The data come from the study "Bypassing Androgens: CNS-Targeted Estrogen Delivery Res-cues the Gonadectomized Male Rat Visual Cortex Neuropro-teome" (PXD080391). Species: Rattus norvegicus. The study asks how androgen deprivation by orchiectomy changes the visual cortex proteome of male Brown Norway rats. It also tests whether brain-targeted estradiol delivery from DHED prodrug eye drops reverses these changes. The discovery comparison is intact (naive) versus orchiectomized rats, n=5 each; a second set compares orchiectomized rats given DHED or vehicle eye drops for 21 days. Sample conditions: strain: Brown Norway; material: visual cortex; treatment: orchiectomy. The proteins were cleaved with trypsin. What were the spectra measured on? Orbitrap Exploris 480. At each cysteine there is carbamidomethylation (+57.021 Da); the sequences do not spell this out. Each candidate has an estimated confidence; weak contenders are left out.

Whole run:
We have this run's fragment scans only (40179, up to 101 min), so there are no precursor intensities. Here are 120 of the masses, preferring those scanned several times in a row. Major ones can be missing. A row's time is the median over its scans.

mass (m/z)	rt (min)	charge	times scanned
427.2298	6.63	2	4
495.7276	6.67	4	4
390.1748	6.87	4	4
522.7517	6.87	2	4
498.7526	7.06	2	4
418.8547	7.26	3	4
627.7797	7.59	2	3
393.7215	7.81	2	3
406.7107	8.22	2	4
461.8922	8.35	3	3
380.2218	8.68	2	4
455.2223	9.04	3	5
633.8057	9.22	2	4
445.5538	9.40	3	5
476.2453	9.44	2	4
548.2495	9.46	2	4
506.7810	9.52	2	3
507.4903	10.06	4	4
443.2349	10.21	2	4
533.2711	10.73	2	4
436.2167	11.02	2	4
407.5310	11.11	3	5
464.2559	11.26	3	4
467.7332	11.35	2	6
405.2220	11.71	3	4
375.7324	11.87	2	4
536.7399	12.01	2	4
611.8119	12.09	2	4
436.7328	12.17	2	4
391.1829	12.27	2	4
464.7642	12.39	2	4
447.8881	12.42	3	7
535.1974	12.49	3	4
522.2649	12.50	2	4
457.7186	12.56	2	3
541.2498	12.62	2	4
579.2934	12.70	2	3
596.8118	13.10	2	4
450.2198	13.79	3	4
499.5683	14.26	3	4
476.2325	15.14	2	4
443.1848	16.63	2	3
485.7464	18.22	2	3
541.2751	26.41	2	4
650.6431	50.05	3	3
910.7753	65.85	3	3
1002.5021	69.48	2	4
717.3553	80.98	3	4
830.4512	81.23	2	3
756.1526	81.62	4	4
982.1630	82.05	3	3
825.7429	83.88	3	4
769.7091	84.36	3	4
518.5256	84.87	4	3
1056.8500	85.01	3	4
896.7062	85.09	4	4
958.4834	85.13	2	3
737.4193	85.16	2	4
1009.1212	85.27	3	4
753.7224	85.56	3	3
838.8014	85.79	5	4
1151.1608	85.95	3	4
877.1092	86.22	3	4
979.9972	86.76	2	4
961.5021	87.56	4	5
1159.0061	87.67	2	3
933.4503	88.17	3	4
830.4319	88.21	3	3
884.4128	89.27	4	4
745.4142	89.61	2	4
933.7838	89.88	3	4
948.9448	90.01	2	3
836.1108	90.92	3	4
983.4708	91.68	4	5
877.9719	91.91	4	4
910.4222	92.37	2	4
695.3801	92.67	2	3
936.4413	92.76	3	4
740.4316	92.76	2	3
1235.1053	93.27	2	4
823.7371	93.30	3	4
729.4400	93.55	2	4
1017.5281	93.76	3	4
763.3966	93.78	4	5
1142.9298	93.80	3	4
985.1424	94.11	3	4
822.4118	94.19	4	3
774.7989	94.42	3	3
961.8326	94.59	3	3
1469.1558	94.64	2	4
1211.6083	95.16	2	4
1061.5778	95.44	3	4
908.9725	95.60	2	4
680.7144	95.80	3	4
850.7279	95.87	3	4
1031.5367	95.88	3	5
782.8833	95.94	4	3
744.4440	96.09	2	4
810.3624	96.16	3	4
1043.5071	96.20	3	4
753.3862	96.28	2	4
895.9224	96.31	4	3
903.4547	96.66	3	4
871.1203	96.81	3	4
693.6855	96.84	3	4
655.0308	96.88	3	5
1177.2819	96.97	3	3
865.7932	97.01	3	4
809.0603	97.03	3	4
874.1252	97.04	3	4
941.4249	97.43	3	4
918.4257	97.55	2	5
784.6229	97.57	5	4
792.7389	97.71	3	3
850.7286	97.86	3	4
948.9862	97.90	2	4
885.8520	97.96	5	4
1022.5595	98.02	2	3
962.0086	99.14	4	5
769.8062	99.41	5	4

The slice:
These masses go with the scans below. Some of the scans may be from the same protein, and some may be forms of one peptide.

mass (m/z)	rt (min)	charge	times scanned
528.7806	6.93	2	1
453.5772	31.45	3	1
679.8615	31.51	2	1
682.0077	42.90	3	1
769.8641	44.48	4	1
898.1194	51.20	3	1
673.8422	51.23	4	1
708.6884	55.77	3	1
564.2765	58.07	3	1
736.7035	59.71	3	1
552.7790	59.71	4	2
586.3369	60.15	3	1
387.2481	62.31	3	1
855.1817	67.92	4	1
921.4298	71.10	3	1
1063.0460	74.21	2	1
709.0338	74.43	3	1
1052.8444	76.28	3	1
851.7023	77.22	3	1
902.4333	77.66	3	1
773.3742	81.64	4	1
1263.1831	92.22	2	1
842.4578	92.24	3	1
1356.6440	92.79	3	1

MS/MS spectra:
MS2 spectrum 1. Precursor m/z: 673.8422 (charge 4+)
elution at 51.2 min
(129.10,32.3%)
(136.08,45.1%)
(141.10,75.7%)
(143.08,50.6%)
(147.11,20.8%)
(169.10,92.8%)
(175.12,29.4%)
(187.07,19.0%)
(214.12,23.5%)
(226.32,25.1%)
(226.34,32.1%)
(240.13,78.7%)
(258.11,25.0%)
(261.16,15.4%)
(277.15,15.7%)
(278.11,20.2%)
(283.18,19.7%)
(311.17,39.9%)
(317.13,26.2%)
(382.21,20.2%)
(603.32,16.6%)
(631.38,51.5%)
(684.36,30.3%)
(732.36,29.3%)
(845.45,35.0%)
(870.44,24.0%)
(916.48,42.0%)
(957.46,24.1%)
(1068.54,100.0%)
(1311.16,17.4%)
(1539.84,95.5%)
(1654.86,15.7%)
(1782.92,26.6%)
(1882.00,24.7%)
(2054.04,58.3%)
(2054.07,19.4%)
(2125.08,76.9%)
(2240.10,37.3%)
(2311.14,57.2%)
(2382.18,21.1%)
Match: APAAAADAGDVQDPERFPGLRGPTGQK (near certain, 99%)
Identified fragments:
| m/z | ion |
|---|---|
| 147.11 | y1 |
| 1539.84 | y14 |
| 1654.86 | y15 |
| 1782.92 | y16 |
| 1882.00 | y17 |
| 2054.04 | y19 |
| 2125.08 | y20 |
| 2240.10 | y21 |
| 2311.14 | y22 |
| 2382.18 | y23 |
| 1311.16 | y26++ |
| 169.10 | b2 |
| 240.13 | b3 |
| 311.17 | b4 |
| 382.21 | b5 |
| 129.10 | y1-H2O |
| 141.10 | a2 |
| 283.18 | a4 |
| 143.08 | internal AA |
| 187.07 | internal AD |
| 214.12 | internal AAA |
| 258.11 | internal AAD |

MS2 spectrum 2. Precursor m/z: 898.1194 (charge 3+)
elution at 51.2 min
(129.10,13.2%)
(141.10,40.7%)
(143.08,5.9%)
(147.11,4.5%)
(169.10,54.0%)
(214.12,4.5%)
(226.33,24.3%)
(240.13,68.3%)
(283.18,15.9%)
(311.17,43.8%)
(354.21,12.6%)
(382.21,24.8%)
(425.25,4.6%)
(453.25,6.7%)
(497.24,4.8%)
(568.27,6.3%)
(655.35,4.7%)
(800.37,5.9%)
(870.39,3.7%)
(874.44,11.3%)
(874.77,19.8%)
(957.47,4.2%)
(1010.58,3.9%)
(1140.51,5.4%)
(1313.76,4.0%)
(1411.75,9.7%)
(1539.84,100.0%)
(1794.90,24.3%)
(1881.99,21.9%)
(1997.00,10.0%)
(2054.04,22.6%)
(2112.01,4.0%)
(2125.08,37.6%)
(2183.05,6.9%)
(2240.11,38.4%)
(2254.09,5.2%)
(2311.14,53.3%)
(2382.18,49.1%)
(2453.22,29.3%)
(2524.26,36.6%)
Same neutral mass as scan 1, at another charge and at about the same time. Recurring here: scan 1's y1, y14, y17, y19, y20, y21, y22 and y23.
Match: APAAAADAGDVQDPERFPGLRGPTGQK (near certain, 99%)
Identified fragments:
| m/z | ion |
|---|---|
| 147.11 | y1 |
| 1010.58 | y10 |
| 1539.84 | y14 |
| 1881.99 | y17 |
| 2054.04 | y19 |
| 2125.08 | y20 |
| 2240.11 | y21 |
| 2311.14 | y22 |
| 2382.18 | y23 |
| 2453.22 | y24 |
| 2524.26 | y25 |
| 874.44 | y26+++ |
| 169.10 | b2 |
| 240.13 | b3 |
| 311.17 | b4 |
| 382.21 | b5 |
| 453.25 | b6 |
| 568.27 | b7 |
| 129.10 | y1-H2O |
| 141.10 | a2 |
| 283.18 | a4 |
| 354.21 | a5 |
| 425.25 | a6 |
| 143.08 | internal AA |
| 214.12 | internal AAA |
| 497.24 | internal PAAAAD |
| 874.77 | y26+++ isotope |

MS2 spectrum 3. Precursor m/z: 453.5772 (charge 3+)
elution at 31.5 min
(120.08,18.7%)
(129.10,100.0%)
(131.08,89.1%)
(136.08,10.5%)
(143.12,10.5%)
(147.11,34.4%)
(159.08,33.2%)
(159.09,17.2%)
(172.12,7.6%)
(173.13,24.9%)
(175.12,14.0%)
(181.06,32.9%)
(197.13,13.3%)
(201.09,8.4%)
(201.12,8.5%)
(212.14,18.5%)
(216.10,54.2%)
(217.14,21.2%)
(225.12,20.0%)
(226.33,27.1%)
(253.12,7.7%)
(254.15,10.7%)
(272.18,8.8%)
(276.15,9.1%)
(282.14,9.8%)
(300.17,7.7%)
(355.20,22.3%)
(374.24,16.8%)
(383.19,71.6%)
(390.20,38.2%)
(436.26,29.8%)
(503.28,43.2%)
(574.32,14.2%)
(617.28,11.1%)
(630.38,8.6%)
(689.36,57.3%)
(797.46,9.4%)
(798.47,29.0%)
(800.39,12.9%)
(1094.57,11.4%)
Match: IKVAEDEAEAGVK (very likely, 90%)
Identified fragments:
| m/z | ion |
|---|---|
| 147.11 | y1 |
| 374.24 | y4 |
| 503.28 | y5 |
| 574.32 | y6 |
| 129.10 | y1-H2O |
| 800.39 | y8-H2O |

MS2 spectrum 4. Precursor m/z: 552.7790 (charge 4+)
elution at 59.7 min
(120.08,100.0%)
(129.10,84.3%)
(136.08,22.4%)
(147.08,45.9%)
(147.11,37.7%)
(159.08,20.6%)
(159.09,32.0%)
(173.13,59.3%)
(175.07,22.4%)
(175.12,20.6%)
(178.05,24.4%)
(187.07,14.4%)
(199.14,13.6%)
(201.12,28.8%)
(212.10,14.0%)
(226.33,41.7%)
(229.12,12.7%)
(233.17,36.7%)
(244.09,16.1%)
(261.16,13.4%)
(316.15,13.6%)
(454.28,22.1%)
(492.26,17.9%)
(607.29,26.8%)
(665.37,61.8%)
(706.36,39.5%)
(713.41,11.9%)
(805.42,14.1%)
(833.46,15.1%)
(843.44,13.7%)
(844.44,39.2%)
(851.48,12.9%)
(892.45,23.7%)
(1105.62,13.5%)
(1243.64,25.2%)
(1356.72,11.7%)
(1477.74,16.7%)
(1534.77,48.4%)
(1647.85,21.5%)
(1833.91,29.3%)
Match: SSSLDALGPARKEEEASFWK (very likely, 90%)
Identified fragments:
| m/z | ion |
|---|---|
| 147.11 | y1 |
| 1477.74 | y12 |
| 1534.77 | y13 |
| 1647.85 | y14 |
| 1833.91 | y16 |
| 175.07 | b2 |
| 129.10 | y1-H2O |
| 244.09 | b3-H2O |
| 147.08 | a2 |
| 316.15 | internal SLD |
| 120.08 | immonium F |
| 159.09 | immonium W |

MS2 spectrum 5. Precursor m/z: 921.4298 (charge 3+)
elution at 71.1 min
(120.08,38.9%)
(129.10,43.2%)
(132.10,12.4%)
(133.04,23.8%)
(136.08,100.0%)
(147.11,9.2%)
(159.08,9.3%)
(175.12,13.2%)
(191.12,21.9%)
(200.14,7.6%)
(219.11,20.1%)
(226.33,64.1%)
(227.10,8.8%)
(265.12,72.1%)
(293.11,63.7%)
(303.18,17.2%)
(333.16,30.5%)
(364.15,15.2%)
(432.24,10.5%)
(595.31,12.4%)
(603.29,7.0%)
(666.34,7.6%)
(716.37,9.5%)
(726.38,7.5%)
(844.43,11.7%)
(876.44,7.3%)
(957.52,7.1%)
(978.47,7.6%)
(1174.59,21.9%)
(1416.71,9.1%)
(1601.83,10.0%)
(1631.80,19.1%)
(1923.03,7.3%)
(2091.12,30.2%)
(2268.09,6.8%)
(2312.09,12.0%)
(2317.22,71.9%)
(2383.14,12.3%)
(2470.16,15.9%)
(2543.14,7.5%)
Match: unidentified

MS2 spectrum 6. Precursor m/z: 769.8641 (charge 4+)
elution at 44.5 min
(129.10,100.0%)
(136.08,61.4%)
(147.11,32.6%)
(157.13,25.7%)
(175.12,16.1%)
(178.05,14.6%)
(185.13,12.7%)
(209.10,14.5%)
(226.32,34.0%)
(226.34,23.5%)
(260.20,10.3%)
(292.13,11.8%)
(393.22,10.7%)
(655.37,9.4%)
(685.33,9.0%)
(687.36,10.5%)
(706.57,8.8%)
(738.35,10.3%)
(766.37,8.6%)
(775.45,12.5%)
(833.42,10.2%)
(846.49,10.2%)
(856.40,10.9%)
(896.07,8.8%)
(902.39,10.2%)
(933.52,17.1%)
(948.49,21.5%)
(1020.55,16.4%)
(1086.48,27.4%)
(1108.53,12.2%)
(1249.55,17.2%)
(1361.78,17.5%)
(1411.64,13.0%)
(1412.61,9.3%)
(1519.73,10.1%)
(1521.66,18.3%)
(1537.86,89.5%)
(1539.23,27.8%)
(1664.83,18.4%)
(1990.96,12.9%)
Match: AIAHYEQSADYYKGEESNSSANKCLLK (very likely, 90%)
Identified fragments:
| m/z | ion |
|---|---|
| 147.11 | y1 |
| 260.20 | y2 |
| 775.45 | y6 |
| 846.49 | y7 |
| 933.52 | y8 |
| 1020.55 | y9 |
| 1664.83 | y15 |
| 1990.96 | y17 |
| 185.13 | b2 |
| 393.22 | b4 |
| 685.33 | b6 |
| 1086.48 | b10 |
| 1249.55 | b11 |
| 1412.61 | b12 |
| 129.10 | y1-H2O |
| 157.13 | a2 |
| 136.08 | immonium Y |

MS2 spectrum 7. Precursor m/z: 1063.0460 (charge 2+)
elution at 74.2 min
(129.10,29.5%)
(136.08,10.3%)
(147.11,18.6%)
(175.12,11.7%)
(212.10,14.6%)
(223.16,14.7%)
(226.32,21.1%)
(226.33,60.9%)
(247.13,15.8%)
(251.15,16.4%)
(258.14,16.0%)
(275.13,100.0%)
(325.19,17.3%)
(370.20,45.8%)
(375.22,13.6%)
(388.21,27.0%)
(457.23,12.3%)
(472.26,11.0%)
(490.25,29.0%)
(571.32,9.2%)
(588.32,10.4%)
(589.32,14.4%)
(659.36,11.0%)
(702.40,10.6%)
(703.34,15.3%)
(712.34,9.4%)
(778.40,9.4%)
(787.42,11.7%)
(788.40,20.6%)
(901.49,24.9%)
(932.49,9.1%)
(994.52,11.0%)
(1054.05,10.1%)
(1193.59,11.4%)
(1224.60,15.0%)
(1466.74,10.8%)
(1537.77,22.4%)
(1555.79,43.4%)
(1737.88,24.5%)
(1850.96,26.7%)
Match: HHISIAEIYETELVDVEK (near certain, 99%)
Identified fragments:
| m/z | ion |
|---|---|
| 147.11 | y1 |
| 375.22 | y3 |
| 490.25 | y4 |
| 589.32 | y5 |
| 702.40 | y6 |
| 932.49 | y8 |
| 1224.60 | y10 |
| 1466.74 | y12 |
| 1537.77 | y13 |
| 1737.88 | y15 |
| 1850.96 | y16 |
| 994.52 | y17++ |
| 275.13 | b2 |
| 388.21 | b3 |
| 588.32 | b5 |
| 659.36 | b6 |
| 788.40 | b7 |
| 901.49 | b8 |
| 1193.59 | b10 |
| 712.34 | b12++ |
| 129.10 | y1-H2O |
| 258.14 | y2-H2O |
| 370.20 | b3-H2O |
| 457.23 | b4-H2O |
| 703.34 | b12-H2O++ |
| 247.13 | a2 |
| 1054.05 | p-H2O++ |
| 223.16 | internal HI-CO |
| 251.15 | internal HI |
| 136.08 | immonium Y |

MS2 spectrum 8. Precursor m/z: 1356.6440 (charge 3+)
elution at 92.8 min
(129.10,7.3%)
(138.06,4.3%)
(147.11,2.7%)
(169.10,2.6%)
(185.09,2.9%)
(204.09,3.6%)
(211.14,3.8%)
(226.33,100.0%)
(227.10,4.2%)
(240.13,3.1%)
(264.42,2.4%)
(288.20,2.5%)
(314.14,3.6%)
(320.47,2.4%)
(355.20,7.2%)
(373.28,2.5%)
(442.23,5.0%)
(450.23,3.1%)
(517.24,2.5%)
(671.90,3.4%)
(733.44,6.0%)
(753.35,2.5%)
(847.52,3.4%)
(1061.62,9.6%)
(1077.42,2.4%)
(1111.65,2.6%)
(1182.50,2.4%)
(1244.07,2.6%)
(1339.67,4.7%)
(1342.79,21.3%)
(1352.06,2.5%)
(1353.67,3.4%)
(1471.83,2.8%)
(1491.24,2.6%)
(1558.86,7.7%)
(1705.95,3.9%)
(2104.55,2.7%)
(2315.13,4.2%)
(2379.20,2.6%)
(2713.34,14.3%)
Match: SPEKPPPSAAQQDEDDDDDDPLFSEPALSQISSSVLLK (very likely, 90%)
Identified fragments:
| m/z | ion |
|---|---|
| 147.11 | y1 |
| 373.28 | y3 |
| 733.44 | y7 |
| 1061.62 | y10 |
| 1342.79 | y13 |
| 671.90 | y13++ |
| 1471.83 | y14 |
| 1558.86 | y15 |
| 1705.95 | y16 |
| 185.09 | b2 |
| 314.14 | b3 |
| 442.23 | b4 |
| 129.10 | y1-H2O |
| 355.20 | internal PEK |
| 450.23 | internal PPPSA |

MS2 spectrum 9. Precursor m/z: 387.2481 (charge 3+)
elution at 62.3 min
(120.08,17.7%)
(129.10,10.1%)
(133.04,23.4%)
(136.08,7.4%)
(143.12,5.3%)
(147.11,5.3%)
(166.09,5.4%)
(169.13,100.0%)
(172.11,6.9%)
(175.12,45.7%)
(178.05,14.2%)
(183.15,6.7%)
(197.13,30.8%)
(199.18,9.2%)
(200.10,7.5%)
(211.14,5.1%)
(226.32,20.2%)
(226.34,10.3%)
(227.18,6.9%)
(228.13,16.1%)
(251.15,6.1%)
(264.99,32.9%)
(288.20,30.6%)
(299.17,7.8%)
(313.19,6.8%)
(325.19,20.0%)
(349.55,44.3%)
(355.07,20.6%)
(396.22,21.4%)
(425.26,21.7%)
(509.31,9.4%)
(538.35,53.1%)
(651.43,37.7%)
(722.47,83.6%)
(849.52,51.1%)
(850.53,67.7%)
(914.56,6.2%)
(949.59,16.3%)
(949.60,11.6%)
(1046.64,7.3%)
Match: IPVQALLHLR (near certain, 99%)
Identified fragments:
| m/z | ion |
|---|---|
| 175.12 | y1 |
| 288.20 | y2 |
| 425.26 | y3 |
| 538.35 | y4 |
| 651.43 | y5 |
| 722.47 | y6 |
| 850.53 | y7 |
| 949.59 | y8 |
| 1046.64 | y9 |
| 349.55 | y9+++ |
| 211.14 | b2 |
| 509.31 | b5 |
| 183.15 | a2 |
| 169.13 | internal PV-CO |
| 172.11 | internal QA-CO |
| 197.13 | internal PV |
| 199.18 | internal LL-CO |
| 200.10 | internal QA |
| 227.18 | internal LL |
| 228.13 | internal VQ |
| 251.15 | internal LH |
| 299.17 | internal VQA |
| 313.19 | internal QAL |
| 325.19 | internal PVQ |
| 396.22 | internal PVQA |

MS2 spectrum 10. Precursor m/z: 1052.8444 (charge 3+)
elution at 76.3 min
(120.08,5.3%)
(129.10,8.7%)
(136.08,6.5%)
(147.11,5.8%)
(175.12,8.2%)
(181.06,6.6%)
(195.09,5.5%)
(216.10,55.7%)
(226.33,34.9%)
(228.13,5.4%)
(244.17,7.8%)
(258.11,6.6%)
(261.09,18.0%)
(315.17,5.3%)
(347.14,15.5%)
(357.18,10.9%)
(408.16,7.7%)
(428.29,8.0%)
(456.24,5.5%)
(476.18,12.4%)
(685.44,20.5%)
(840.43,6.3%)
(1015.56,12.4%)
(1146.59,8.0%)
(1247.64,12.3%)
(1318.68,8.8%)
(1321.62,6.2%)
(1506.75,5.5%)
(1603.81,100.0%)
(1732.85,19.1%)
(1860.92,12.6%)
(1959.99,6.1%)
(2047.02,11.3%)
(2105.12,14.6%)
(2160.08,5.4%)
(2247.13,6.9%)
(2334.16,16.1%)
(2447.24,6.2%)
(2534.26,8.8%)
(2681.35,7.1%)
Match: SQMEFSISSLSVQEPSTATMTNDTRPLAK (near certain, 99%)
Identified fragments:
| m/z | ion |
|---|---|
| 147.11 | y1 |
| 428.29 | y4 |
| 685.44 | y6 |
| 1015.56 | y9 |
| 1146.59 | y10 |
| 1247.64 | y11 |
| 1318.68 | y12 |
| 1506.75 | y14 |
| 1603.81 | y15 |
| 1732.85 | y16 |
| 1860.92 | y17 |
| 1959.99 | y18 |
| 2047.02 | y19 |
| 2160.08 | y20 |
| 2247.13 | y21 |
| 2334.16 | y22 |
| 2447.24 | y23 |
| 2534.26 | y24 |
| 2681.35 | y25 |
| 216.10 | b2 |
| 347.14 | b3 |
| 476.18 | b4 |
| 129.10 | y1-H2O |
| 228.13 | internal VQ |
| 258.11 | internal QE |
| 261.09 | internal ME |
| 315.17 | internal SVQ |
| 357.18 | internal VQE |
| 408.16 | internal MEF |
| 120.08 | immonium F |

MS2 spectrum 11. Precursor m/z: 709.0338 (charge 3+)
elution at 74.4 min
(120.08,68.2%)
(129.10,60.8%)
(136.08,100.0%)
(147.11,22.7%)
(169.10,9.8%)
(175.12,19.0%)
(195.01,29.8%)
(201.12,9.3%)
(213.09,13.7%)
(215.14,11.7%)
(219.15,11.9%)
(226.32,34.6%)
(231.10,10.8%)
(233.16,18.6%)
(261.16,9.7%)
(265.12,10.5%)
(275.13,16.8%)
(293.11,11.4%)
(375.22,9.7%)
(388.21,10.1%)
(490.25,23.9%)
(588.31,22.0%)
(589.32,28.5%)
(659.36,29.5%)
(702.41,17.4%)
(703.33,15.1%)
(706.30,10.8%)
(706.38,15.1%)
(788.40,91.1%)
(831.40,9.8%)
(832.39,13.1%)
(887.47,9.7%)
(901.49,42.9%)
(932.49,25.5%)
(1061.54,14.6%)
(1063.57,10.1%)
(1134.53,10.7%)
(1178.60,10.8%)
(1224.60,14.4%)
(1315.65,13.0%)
Same neutral mass as scan 7, in a different charge state and at about the same time. Recurring here: scan 7's b8, y1, y3, y4, y5, y6, y8 and y10.
Match: HHISIAEIYETELVDVEK (near certain, 99%)
Identified fragments:
| m/z | ion |
|---|---|
| 147.11 | y1 |
| 375.22 | y3 |
| 490.25 | y4 |
| 589.32 | y5 |
| 702.41 | y6 |
| 932.49 | y8 |
| 1061.54 | y9 |
| 1224.60 | y10 |
| 275.13 | b2 |
| 388.21 | b3 |
| 659.36 | b6 |
| 788.40 | b7 |
| 901.49 | b8 |
| 129.10 | y1-H2O |
| 703.33 | b12-H2O++ |
| 201.12 | internal IS |
| 213.09 | internal ET-H2O |
| 231.10 | internal ET |
| 265.12 | internal YE-CO |
| 293.11 | internal YE |
| 136.08 | immonium Y |

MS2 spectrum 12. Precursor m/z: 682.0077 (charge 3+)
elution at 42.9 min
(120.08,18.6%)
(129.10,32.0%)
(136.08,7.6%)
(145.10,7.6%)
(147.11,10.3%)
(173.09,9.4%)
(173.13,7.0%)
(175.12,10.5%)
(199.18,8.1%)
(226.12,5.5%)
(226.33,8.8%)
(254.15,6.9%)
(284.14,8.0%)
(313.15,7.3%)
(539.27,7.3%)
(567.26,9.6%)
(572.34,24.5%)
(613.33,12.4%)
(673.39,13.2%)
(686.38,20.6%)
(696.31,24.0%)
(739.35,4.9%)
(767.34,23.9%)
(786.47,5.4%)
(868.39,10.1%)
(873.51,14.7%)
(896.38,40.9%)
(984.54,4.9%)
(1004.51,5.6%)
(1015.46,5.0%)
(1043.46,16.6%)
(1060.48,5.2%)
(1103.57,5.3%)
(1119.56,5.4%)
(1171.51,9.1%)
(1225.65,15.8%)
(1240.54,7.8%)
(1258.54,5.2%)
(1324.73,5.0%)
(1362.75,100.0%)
Match: SREGHEAEFQSLTPSQIK (near certain, 99%)
Identified fragments:
| m/z | ion |
|---|---|
| 147.11 | y1 |
| 572.34 | y5 |
| 673.39 | y6 |
| 786.47 | y7 |
| 873.51 | y8 |
| 567.26 | b5 |
| 284.14 | b5++ |
| 696.31 | b6 |
| 767.34 | b7 |
| 896.38 | b8 |
| 1043.46 | b9 |
| 1171.51 | b10 |
| 1258.54 | b11 |
| 129.10 | y1-H2O |
| 984.54 | y9-NH3 |
| 1240.54 | b11-H2O |
| 539.27 | a5 |
| 739.35 | a7 |
| 868.39 | a8 |
| 1015.46 | a9 |
| 313.15 | internal PSQ |
| 120.08 | immonium F |

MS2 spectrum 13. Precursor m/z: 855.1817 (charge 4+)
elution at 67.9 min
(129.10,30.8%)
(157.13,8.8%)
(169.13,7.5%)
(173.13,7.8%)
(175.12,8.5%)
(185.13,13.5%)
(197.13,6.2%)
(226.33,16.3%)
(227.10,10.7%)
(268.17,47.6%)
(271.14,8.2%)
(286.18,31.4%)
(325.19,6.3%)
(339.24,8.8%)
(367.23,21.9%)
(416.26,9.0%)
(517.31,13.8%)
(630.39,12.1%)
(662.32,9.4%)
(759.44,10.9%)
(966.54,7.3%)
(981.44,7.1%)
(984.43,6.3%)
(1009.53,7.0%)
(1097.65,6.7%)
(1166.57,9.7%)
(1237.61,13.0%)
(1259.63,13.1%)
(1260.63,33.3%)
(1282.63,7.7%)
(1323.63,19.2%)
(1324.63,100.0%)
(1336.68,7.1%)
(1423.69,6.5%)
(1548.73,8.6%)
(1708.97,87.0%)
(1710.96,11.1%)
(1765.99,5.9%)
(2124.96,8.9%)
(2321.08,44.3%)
Match: AKKDNVAGVTLPVFEHYHEGTDSYELTGLAR (very likely, 90%)
Identified fragments:
| m/z | ion |
|---|---|
| 175.12 | y1 |
| 416.26 | y4 |
| 517.31 | y5 |
| 630.39 | y6 |
| 759.44 | y7 |
| 1009.53 | y9 |
| 1282.63 | y12 |
| 1548.73 | y14 |
| 2124.96 | y18 |
| 2321.08 | y20 |
| 966.54 | b10-H2O |

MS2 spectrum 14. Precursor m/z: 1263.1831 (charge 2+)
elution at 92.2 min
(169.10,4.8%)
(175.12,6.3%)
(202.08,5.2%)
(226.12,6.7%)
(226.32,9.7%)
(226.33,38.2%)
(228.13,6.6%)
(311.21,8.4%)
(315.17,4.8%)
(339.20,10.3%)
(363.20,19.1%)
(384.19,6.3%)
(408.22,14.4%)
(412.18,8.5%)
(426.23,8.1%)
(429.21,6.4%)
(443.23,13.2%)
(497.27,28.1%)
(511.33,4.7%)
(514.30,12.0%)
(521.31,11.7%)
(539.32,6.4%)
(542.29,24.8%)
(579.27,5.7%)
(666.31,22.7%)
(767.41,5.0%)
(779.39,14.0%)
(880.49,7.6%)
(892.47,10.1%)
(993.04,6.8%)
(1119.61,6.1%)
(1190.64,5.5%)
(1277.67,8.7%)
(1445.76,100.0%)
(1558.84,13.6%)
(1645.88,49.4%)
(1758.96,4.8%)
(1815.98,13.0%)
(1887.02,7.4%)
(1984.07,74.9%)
Match: VGASNLPAGISLPASANLLLSTDSTR (near certain, 99%)
Identified fragments:
| m/z | ion |
|---|---|
| 175.12 | y1 |
| 363.20 | y3 |
| 579.27 | y5 |
| 666.31 | y6 |
| 779.39 | y7 |
| 892.47 | y8 |
| 1119.61 | y10 |
| 1190.64 | y11 |
| 1277.67 | y12 |
| 1445.76 | y14 |
| 1558.84 | y15 |
| 1645.88 | y16 |
| 1758.96 | y17 |
| 1815.98 | y18 |
| 1887.02 | y19 |
| 1984.07 | y20 |
| 228.13 | b3 |
| 315.17 | b4 |
| 429.21 | b5 |
| 542.29 | b6 |
| 767.41 | b9 |
| 880.49 | b10 |
| 412.18 | b5-NH3 |
| 514.30 | a6 |
| 169.10 | internal PA |
| 202.08 | internal SN |
| 226.12 | internal PAG |
| 339.20 | internal LPAG |
| 426.23 | internal PAGIS |
| 539.32 | internal PAGISL |

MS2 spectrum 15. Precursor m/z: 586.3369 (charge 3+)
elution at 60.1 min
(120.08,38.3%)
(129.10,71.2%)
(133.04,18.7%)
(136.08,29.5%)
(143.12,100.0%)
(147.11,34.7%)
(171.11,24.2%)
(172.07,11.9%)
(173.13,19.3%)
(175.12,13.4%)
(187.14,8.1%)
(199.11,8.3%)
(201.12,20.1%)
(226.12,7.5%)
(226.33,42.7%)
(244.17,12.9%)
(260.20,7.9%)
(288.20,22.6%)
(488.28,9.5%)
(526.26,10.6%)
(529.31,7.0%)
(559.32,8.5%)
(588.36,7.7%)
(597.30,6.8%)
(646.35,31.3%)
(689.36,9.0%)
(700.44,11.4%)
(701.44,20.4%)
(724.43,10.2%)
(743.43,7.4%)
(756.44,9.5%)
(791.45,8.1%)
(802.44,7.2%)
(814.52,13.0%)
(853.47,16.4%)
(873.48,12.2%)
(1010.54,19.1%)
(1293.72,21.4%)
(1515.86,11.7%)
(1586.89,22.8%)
Match: GIAGLKNHLEYLSTLK (very likely, 90%)
Identified fragments:
| m/z | ion |
|---|---|
| 147.11 | y1 |
| 260.20 | y2 |
| 724.43 | y6 |
| 853.47 | y7 |
| 1515.86 | y13 |
| 1586.89 | y14 |
| 171.11 | b2 |
| 791.45 | b8 |
| 129.10 | y1-H2O |
| 143.12 | a2 |
| 136.08 | immonium Y |
Likely interfering peptide: QTISNACGTIGLIHAIANNKDK (4+), giving y6 689.36, y7 802.44, y8 873.48, y9 1010.54, y12 1293.72

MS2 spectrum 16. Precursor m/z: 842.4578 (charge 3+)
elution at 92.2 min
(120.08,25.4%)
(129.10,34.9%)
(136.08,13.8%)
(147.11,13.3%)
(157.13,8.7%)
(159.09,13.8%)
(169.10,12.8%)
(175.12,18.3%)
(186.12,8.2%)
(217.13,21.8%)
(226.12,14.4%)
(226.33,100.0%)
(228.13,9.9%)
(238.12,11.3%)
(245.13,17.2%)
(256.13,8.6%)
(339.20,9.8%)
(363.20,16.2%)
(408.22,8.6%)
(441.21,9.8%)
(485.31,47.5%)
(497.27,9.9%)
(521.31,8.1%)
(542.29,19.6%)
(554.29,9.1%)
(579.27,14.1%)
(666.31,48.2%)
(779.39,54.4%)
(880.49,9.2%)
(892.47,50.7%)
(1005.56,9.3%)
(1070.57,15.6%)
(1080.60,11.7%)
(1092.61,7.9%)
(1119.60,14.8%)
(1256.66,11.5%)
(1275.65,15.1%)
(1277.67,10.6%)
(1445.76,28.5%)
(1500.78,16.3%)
The same neutral mass as scan 14, in a different charge state and at about the same time. Shared peaks include that scan's y3, y5, y6, y7, y8, y10, y12 and y14.
Match: VGASNLPAGISLPASANLLLSTDSTR (near certain, 99%)
Identified fragments:
| m/z | ion |
|---|---|
| 175.12 | y1 |
| 363.20 | y3 |
| 579.27 | y5 |
| 666.31 | y6 |
| 779.39 | y7 |
| 892.47 | y8 |
| 1005.56 | y9 |
| 1119.60 | y10 |
| 1277.67 | y12 |
| 1445.76 | y14 |
| 228.13 | b3 |
| 542.29 | b6 |
| 880.49 | b10 |
| 1080.60 | b12 |
| 129.10 | a2 |
| 169.10 | internal PA |
| 226.12 | internal PAG |
| 238.12 | internal PAS-H2O |
| 256.13 | internal PAS |
| 339.20 | internal LPAG |
| 441.21 | internal PASAN |
| 554.29 | internal PASANL |

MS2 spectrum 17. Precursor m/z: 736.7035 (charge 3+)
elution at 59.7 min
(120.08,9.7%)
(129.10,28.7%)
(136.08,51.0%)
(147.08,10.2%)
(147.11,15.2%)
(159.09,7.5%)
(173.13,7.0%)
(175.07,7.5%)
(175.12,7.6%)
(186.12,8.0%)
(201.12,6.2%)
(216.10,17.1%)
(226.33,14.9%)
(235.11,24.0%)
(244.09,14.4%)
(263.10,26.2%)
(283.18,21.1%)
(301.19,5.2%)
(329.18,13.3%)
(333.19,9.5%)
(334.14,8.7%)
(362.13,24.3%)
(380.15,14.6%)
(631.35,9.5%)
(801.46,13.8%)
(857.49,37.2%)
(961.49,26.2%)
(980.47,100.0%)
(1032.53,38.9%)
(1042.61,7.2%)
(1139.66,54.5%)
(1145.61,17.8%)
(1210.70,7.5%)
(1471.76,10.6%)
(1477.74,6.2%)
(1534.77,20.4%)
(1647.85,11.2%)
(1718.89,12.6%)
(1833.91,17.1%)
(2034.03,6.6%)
The same neutral mass as scan 4, at another charge and at about the same time. Shared peaks include that scan's b2, y1, y12, y13, y14 and y16.
Match: SSSLDALGPARKEEEASFWK (very likely, 90%)
Identified fragments:
| m/z | ion |
|---|---|
| 147.11 | y1 |
| 333.19 | y2 |
| 1477.74 | y12 |
| 1534.77 | y13 |
| 1647.85 | y14 |
| 1718.89 | y15 |
| 1833.91 | y16 |
| 2034.03 | y18 |
| 175.07 | b2 |
| 129.10 | y1-H2O |
| 244.09 | b3-H2O |
| 147.08 | a2 |
| 120.08 | immonium F |
| 159.09 | immonium W |
Likely interfering peptide: DFAPGKPLNCIIK (2+), giving b2 263.10, b3 334.14, y7 857.49, y9 1042.61, y10 1139.66, y11 1210.70

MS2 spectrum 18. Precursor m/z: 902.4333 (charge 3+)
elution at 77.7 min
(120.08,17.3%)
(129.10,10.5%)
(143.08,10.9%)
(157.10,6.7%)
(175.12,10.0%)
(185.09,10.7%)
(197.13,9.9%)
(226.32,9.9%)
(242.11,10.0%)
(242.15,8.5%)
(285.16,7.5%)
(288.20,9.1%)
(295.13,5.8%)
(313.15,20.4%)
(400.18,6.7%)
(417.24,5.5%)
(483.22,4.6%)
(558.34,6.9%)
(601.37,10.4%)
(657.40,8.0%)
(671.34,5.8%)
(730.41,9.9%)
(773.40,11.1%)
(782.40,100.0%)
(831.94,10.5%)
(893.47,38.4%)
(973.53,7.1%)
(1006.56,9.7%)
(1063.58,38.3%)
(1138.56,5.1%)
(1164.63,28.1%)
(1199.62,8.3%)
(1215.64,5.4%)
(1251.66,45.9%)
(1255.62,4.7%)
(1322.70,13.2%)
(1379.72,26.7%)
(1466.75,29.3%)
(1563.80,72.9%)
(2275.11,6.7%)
Match: RAAGEVM[Oxidation]EPANLLAEEKDEDLLFE (toss-up, 45%) / GAGAASSTDSLDTLSNGPEGCVVAAVAAR via the M+1 peak (long shot, 20%)
Another sequence also explains some of the peaks.
Identified fragments (top candidate):
| m/z | ion |
|---|---|
| 295.13 | y2 |
| 1563.80 | y13 |
| 782.40 | y13++ |
| 1255.62 | b12 |
| 773.40 | y13-H2O++ |
| 120.08 | immonium F |
Likely interfering peptide: AAVPSGASTGIYEALELR (2+), giving b2 143.08, y1 175.12, b3 242.15, y2 288.20, y3 417.24, y5 601.37, y6 730.41, y7 893.47, y8 1006.56, y9 1063.58, y10 1164.63, y11 1251.66, y12 1322.70, y13 1379.72, y14 1466.75

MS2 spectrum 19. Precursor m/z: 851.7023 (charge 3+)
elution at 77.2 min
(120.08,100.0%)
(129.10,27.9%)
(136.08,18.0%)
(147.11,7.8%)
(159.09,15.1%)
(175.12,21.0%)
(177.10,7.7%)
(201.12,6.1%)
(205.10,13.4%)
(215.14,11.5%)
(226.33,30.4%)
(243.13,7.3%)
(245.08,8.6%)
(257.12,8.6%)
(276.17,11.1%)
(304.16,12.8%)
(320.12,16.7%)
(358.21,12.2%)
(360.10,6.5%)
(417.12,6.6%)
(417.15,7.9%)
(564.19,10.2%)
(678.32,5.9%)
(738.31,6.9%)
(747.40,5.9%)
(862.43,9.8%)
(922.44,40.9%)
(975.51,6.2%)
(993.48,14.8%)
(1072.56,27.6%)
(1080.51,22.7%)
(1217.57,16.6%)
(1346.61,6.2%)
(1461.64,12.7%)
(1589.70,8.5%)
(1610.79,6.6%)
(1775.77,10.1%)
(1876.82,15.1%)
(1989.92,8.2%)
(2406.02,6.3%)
Match: FGDEDITWQDEHSAPFSWETR (near certain, 99%)
Identified fragments:
| m/z | ion |
|---|---|
| 175.12 | y1 |
| 276.17 | y2 |
| 678.32 | y5 |
| 922.44 | y7 |
| 993.48 | y8 |
| 1080.51 | y9 |
| 1217.57 | y10 |
| 1346.61 | y11 |
| 1461.64 | y12 |
| 1589.70 | y13 |
| 1775.77 | y14 |
| 1876.82 | y15 |
| 1989.92 | y16 |
| 2406.02 | y20 |
| 205.10 | b2 |
| 320.12 | b3 |
| 564.19 | b5 |
| 177.10 | a2 |
| 215.14 | internal IT |
| 245.08 | internal DE |
| 360.10 | internal DED |
| 417.12 | internal GDED |
| 120.08 | immonium F |
| 159.09 | immonium W |

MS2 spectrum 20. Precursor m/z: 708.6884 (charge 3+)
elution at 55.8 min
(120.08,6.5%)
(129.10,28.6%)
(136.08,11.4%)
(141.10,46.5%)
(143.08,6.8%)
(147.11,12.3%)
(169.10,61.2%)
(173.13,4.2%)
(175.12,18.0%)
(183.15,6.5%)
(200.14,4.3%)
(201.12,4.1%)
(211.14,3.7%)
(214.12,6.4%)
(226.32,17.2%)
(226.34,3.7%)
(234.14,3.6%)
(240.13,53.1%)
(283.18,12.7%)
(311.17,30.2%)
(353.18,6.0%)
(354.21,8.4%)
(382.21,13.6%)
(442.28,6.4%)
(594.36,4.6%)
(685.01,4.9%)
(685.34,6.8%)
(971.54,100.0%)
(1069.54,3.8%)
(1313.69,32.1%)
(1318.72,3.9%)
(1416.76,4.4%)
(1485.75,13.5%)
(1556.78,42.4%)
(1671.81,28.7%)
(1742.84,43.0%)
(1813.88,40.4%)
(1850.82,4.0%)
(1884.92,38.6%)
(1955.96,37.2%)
Against scan 2, this peptide measures about 568.29 Da lighter. Recurring here: scan 2's b2, b3, b4 and b5. Moved by the same mass: that scan's y10 to 442.28 (y4 here), y14 to 971.54 (y8 here), y17 to 1313.69 (y11 here), y19 to 1485.75 (y13 here), y20 to 1556.78 (y14 here).
Match: APAAAADAGDVQDPERFPGLR (near certain, 99%)
Identified fragments:
| m/z | ion |
|---|---|
| 175.12 | y1 |
| 442.28 | y4 |
| 971.54 | y8 |
| 1313.69 | y11 |
| 1485.75 | y13 |
| 1556.78 | y14 |
| 1671.81 | y15 |
| 1742.84 | y16 |
| 1813.88 | y17 |
| 1884.92 | y18 |
| 1955.96 | y19 |
| 685.01 | y20+++ |
| 169.10 | b2 |
| 240.13 | b3 |
| 311.17 | b4 |
| 382.21 | b5 |
| 1069.54 | y9-NH3 |
| 141.10 | a2 |
| 283.18 | a4 |
| 354.21 | a5 |
| 143.08 | internal AA |
| 214.12 | internal AAA |
| 120.08 | immonium F |
| 685.34 | y20+++ isotope |

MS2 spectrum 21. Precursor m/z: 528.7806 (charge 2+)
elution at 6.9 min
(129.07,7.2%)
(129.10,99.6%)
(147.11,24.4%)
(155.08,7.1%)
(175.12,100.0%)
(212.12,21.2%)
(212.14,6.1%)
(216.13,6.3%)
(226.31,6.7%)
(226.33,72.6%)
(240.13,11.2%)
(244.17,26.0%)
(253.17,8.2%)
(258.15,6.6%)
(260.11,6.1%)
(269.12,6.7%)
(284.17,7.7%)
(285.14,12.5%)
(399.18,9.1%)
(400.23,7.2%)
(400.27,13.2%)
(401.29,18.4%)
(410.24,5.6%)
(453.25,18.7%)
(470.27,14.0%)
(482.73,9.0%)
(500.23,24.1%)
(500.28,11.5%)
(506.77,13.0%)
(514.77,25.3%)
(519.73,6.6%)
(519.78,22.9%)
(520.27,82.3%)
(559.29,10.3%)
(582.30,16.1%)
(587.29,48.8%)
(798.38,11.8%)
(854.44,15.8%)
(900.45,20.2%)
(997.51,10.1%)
Match: RGQSSAPPTR (very likely, 90%)
Identified fragments:
| m/z | ion |
|---|---|
| 175.12 | y1 |
| 470.27 | y4 |
| 900.45 | y9 |
| 587.29 | b6 |
| 453.25 | y4-NH3 |
| 559.29 | a6 |
| 519.78 | p-H2O++ |
| 520.27 | p-NH3++ |

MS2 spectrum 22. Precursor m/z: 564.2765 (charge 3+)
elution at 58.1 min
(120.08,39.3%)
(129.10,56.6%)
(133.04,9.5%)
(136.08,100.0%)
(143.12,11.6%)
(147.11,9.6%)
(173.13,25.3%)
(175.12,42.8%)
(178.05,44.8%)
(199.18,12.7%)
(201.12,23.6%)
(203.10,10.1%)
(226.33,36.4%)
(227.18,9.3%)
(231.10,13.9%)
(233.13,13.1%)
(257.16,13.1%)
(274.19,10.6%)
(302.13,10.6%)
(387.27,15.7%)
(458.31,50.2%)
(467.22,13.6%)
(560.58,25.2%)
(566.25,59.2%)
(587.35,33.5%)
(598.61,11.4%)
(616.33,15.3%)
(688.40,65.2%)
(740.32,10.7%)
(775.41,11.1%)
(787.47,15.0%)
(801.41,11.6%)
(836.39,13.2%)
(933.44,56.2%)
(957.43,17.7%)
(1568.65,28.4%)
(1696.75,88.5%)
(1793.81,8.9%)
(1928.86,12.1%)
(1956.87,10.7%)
Match: LSLCFHPPGYSEQR (toss-up, 60%)
Identified fragments:
| m/z | ion |
|---|---|
| 175.12 | y1 |
| 836.39 | y7 |
| 933.44 | y8 |
| 467.22 | y8++ |
| 201.12 | b2 |
| 173.13 | a2 |
| 120.08 | immonium F |
| 133.04 | immonium C(cam) |
| 136.08 | immonium Y |

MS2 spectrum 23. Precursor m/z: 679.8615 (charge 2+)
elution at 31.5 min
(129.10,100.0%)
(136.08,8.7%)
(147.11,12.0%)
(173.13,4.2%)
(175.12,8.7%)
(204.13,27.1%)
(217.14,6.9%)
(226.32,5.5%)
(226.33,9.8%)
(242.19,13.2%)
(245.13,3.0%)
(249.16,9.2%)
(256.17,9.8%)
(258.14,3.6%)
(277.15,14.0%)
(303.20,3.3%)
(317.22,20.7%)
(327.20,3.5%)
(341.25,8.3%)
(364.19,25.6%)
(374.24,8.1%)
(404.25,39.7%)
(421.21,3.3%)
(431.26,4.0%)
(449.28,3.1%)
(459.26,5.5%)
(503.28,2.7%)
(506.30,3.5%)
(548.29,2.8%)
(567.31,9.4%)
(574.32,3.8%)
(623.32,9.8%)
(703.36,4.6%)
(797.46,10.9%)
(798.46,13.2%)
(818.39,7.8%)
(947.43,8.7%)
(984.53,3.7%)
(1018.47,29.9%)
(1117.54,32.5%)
The same neutral mass as scan 3, at another charge and at about the same time. Recurring here: that scan's y1, y4, y5 and y6.
Match: IKVAEDEAEAGVK (near certain, 99%)
Identified fragments:
| m/z | ion |
|---|---|
| 147.11 | y1 |
| 303.20 | y3 |
| 374.24 | y4 |
| 503.28 | y5 |
| 574.32 | y6 |
| 703.36 | y7 |
| 818.39 | y8 |
| 947.43 | y9 |
| 1018.47 | y10 |
| 1117.54 | y11 |
| 623.32 | y12++ |
| 242.19 | b2 |
| 341.25 | b3 |
| 129.10 | y1-H2O |

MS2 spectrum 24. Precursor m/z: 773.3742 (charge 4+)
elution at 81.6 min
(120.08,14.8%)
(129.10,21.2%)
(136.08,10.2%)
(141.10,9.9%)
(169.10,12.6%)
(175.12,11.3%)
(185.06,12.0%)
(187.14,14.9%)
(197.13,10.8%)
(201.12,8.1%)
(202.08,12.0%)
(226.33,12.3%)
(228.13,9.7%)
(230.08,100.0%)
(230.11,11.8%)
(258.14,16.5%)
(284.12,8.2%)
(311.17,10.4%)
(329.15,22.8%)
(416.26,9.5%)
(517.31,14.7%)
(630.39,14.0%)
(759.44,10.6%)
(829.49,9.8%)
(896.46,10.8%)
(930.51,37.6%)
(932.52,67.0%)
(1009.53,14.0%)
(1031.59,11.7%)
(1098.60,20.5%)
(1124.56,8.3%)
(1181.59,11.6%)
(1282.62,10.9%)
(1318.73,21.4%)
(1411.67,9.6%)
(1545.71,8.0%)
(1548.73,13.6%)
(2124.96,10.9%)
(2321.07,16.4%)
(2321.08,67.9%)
Compared with scan 13, this peptide measures about 327.23 Da lighter. The peaks in common include that scan's y5, y6, y7, y9, y12, y14, y18 and y20.
Match: DNVAGVTLPVFEHYHEGTDSYELTGLAR (near certain, 99%)
Identified fragments:
| m/z | ion |
|---|---|
| 175.12 | y1 |
| 416.26 | y4 |
| 517.31 | y5 |
| 630.39 | y6 |
| 759.44 | y7 |
| 1009.53 | y9 |
| 1124.56 | y10 |
| 1282.62 | y12 |
| 1411.67 | y13 |
| 1548.73 | y14 |
| 2124.96 | y18 |
| 2321.08 | y20 |
| 230.08 | b2 |
| 329.15 | b3 |
| 202.08 | a2 |
| 197.13 | internal PV |
| 201.12 | internal VT |
| 228.13 | internal VAG |
| 258.14 | internal GVT |
| 120.08 | immonium F |
| 136.08 | immonium Y |

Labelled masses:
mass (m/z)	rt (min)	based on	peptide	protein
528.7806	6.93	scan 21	RGQSSAPPTR	Map6d1
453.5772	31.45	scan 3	IKVAEDEAEAGVK	Slc3a2
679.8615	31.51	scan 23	IKVAEDEAEAGVK	Slc3a2
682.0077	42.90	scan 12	SREGHEAEFQSLTPSQIK	C19h1orf198
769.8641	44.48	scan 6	AIAHYEQSADYYKGEESNSSANKCLLK	Napa
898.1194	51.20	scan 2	APAAAADAGDVQDPERFPGLRGPTGQK	C19h1orf198
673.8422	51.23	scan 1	APAAAADAGDVQDPERFPGLRGPTGQK	C19h1orf198
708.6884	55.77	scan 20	APAAAADAGDVQDPERFPGLR	C19h1orf198
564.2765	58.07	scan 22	LSLCFHPPGYSEQR (uncertain)	Gnl1, if the peptide is right
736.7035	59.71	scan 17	SSSLDALGPARKEEEASFWK	C19h1orf198
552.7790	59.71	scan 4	SSSLDALGPARKEEEASFWK	C19h1orf198
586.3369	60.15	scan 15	GIAGLKNHLEYLSTLK	Slc3a2
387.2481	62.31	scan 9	IPVQALLHLR	Gnl1
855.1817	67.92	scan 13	AKKDNVAGVTLPVFEHYHEGTDSYELTGLAR	Atp6v1d
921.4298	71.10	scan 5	unassigned	-
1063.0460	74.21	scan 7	HHISIAEIYETELVDVEK	Napa
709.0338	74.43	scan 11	HHISIAEIYETELVDVEK	Napa
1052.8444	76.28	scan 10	SQMEFSISSLSVQEPSTATMTNDTRPLAK	C19h1orf198
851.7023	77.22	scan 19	FGDEDITWQDEHSAPFSWETR	C19h1orf198
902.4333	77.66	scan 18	RAAGEVM[Oxidation]EPANLLAEEKDEDLLFE (only a guess)	Atp6v1d, if the peptide is right
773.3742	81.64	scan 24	DNVAGVTLPVFEHYHEGTDSYELTGLAR	Atp6v1d
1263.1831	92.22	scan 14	VGASNLPAGISLPASANLLLSTDSTR	Slc3a2
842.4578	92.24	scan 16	VGASNLPAGISLPASANLLLSTDSTR	Slc3a2
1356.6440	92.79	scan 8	SPEKPPPSAAQQDEDDDDDDPLFSEPALSQISSSVLLK	C19h1orf198

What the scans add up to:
- Scans 1, 2, 4, 8, 10, 12, 17, 19 and 20: 7 peptides of Similar to human chromosome 1 open reading frame 198 (C19h1orf198, D3ZY47). These scans cover residues 79-105, 109-158, 174-193, 199-216 and 278-315 of its 324 residues.
- Scans 3, 14, 15, 16 and 23: 3 peptides of Amino acid transporter heavy chain SLC3A2 (Slc3a2, Q794F9). These scans cover residues 41-53, 133-148 and 472-497 of its 527 residues.
- Scans 6, 7 and 11: 2 peptides of Alpha-soluble NSF attachment protein (Napa, P54921). These scans cover residues 123-167 of its 295 residues.
- Scans 13 and 24: 2 peptides of V-type proton ATPase subunit D (Atp6v1d, A0A8I6A161). These scans cover residues 96-126 of its 247 residues. Scan 18 may belong here too.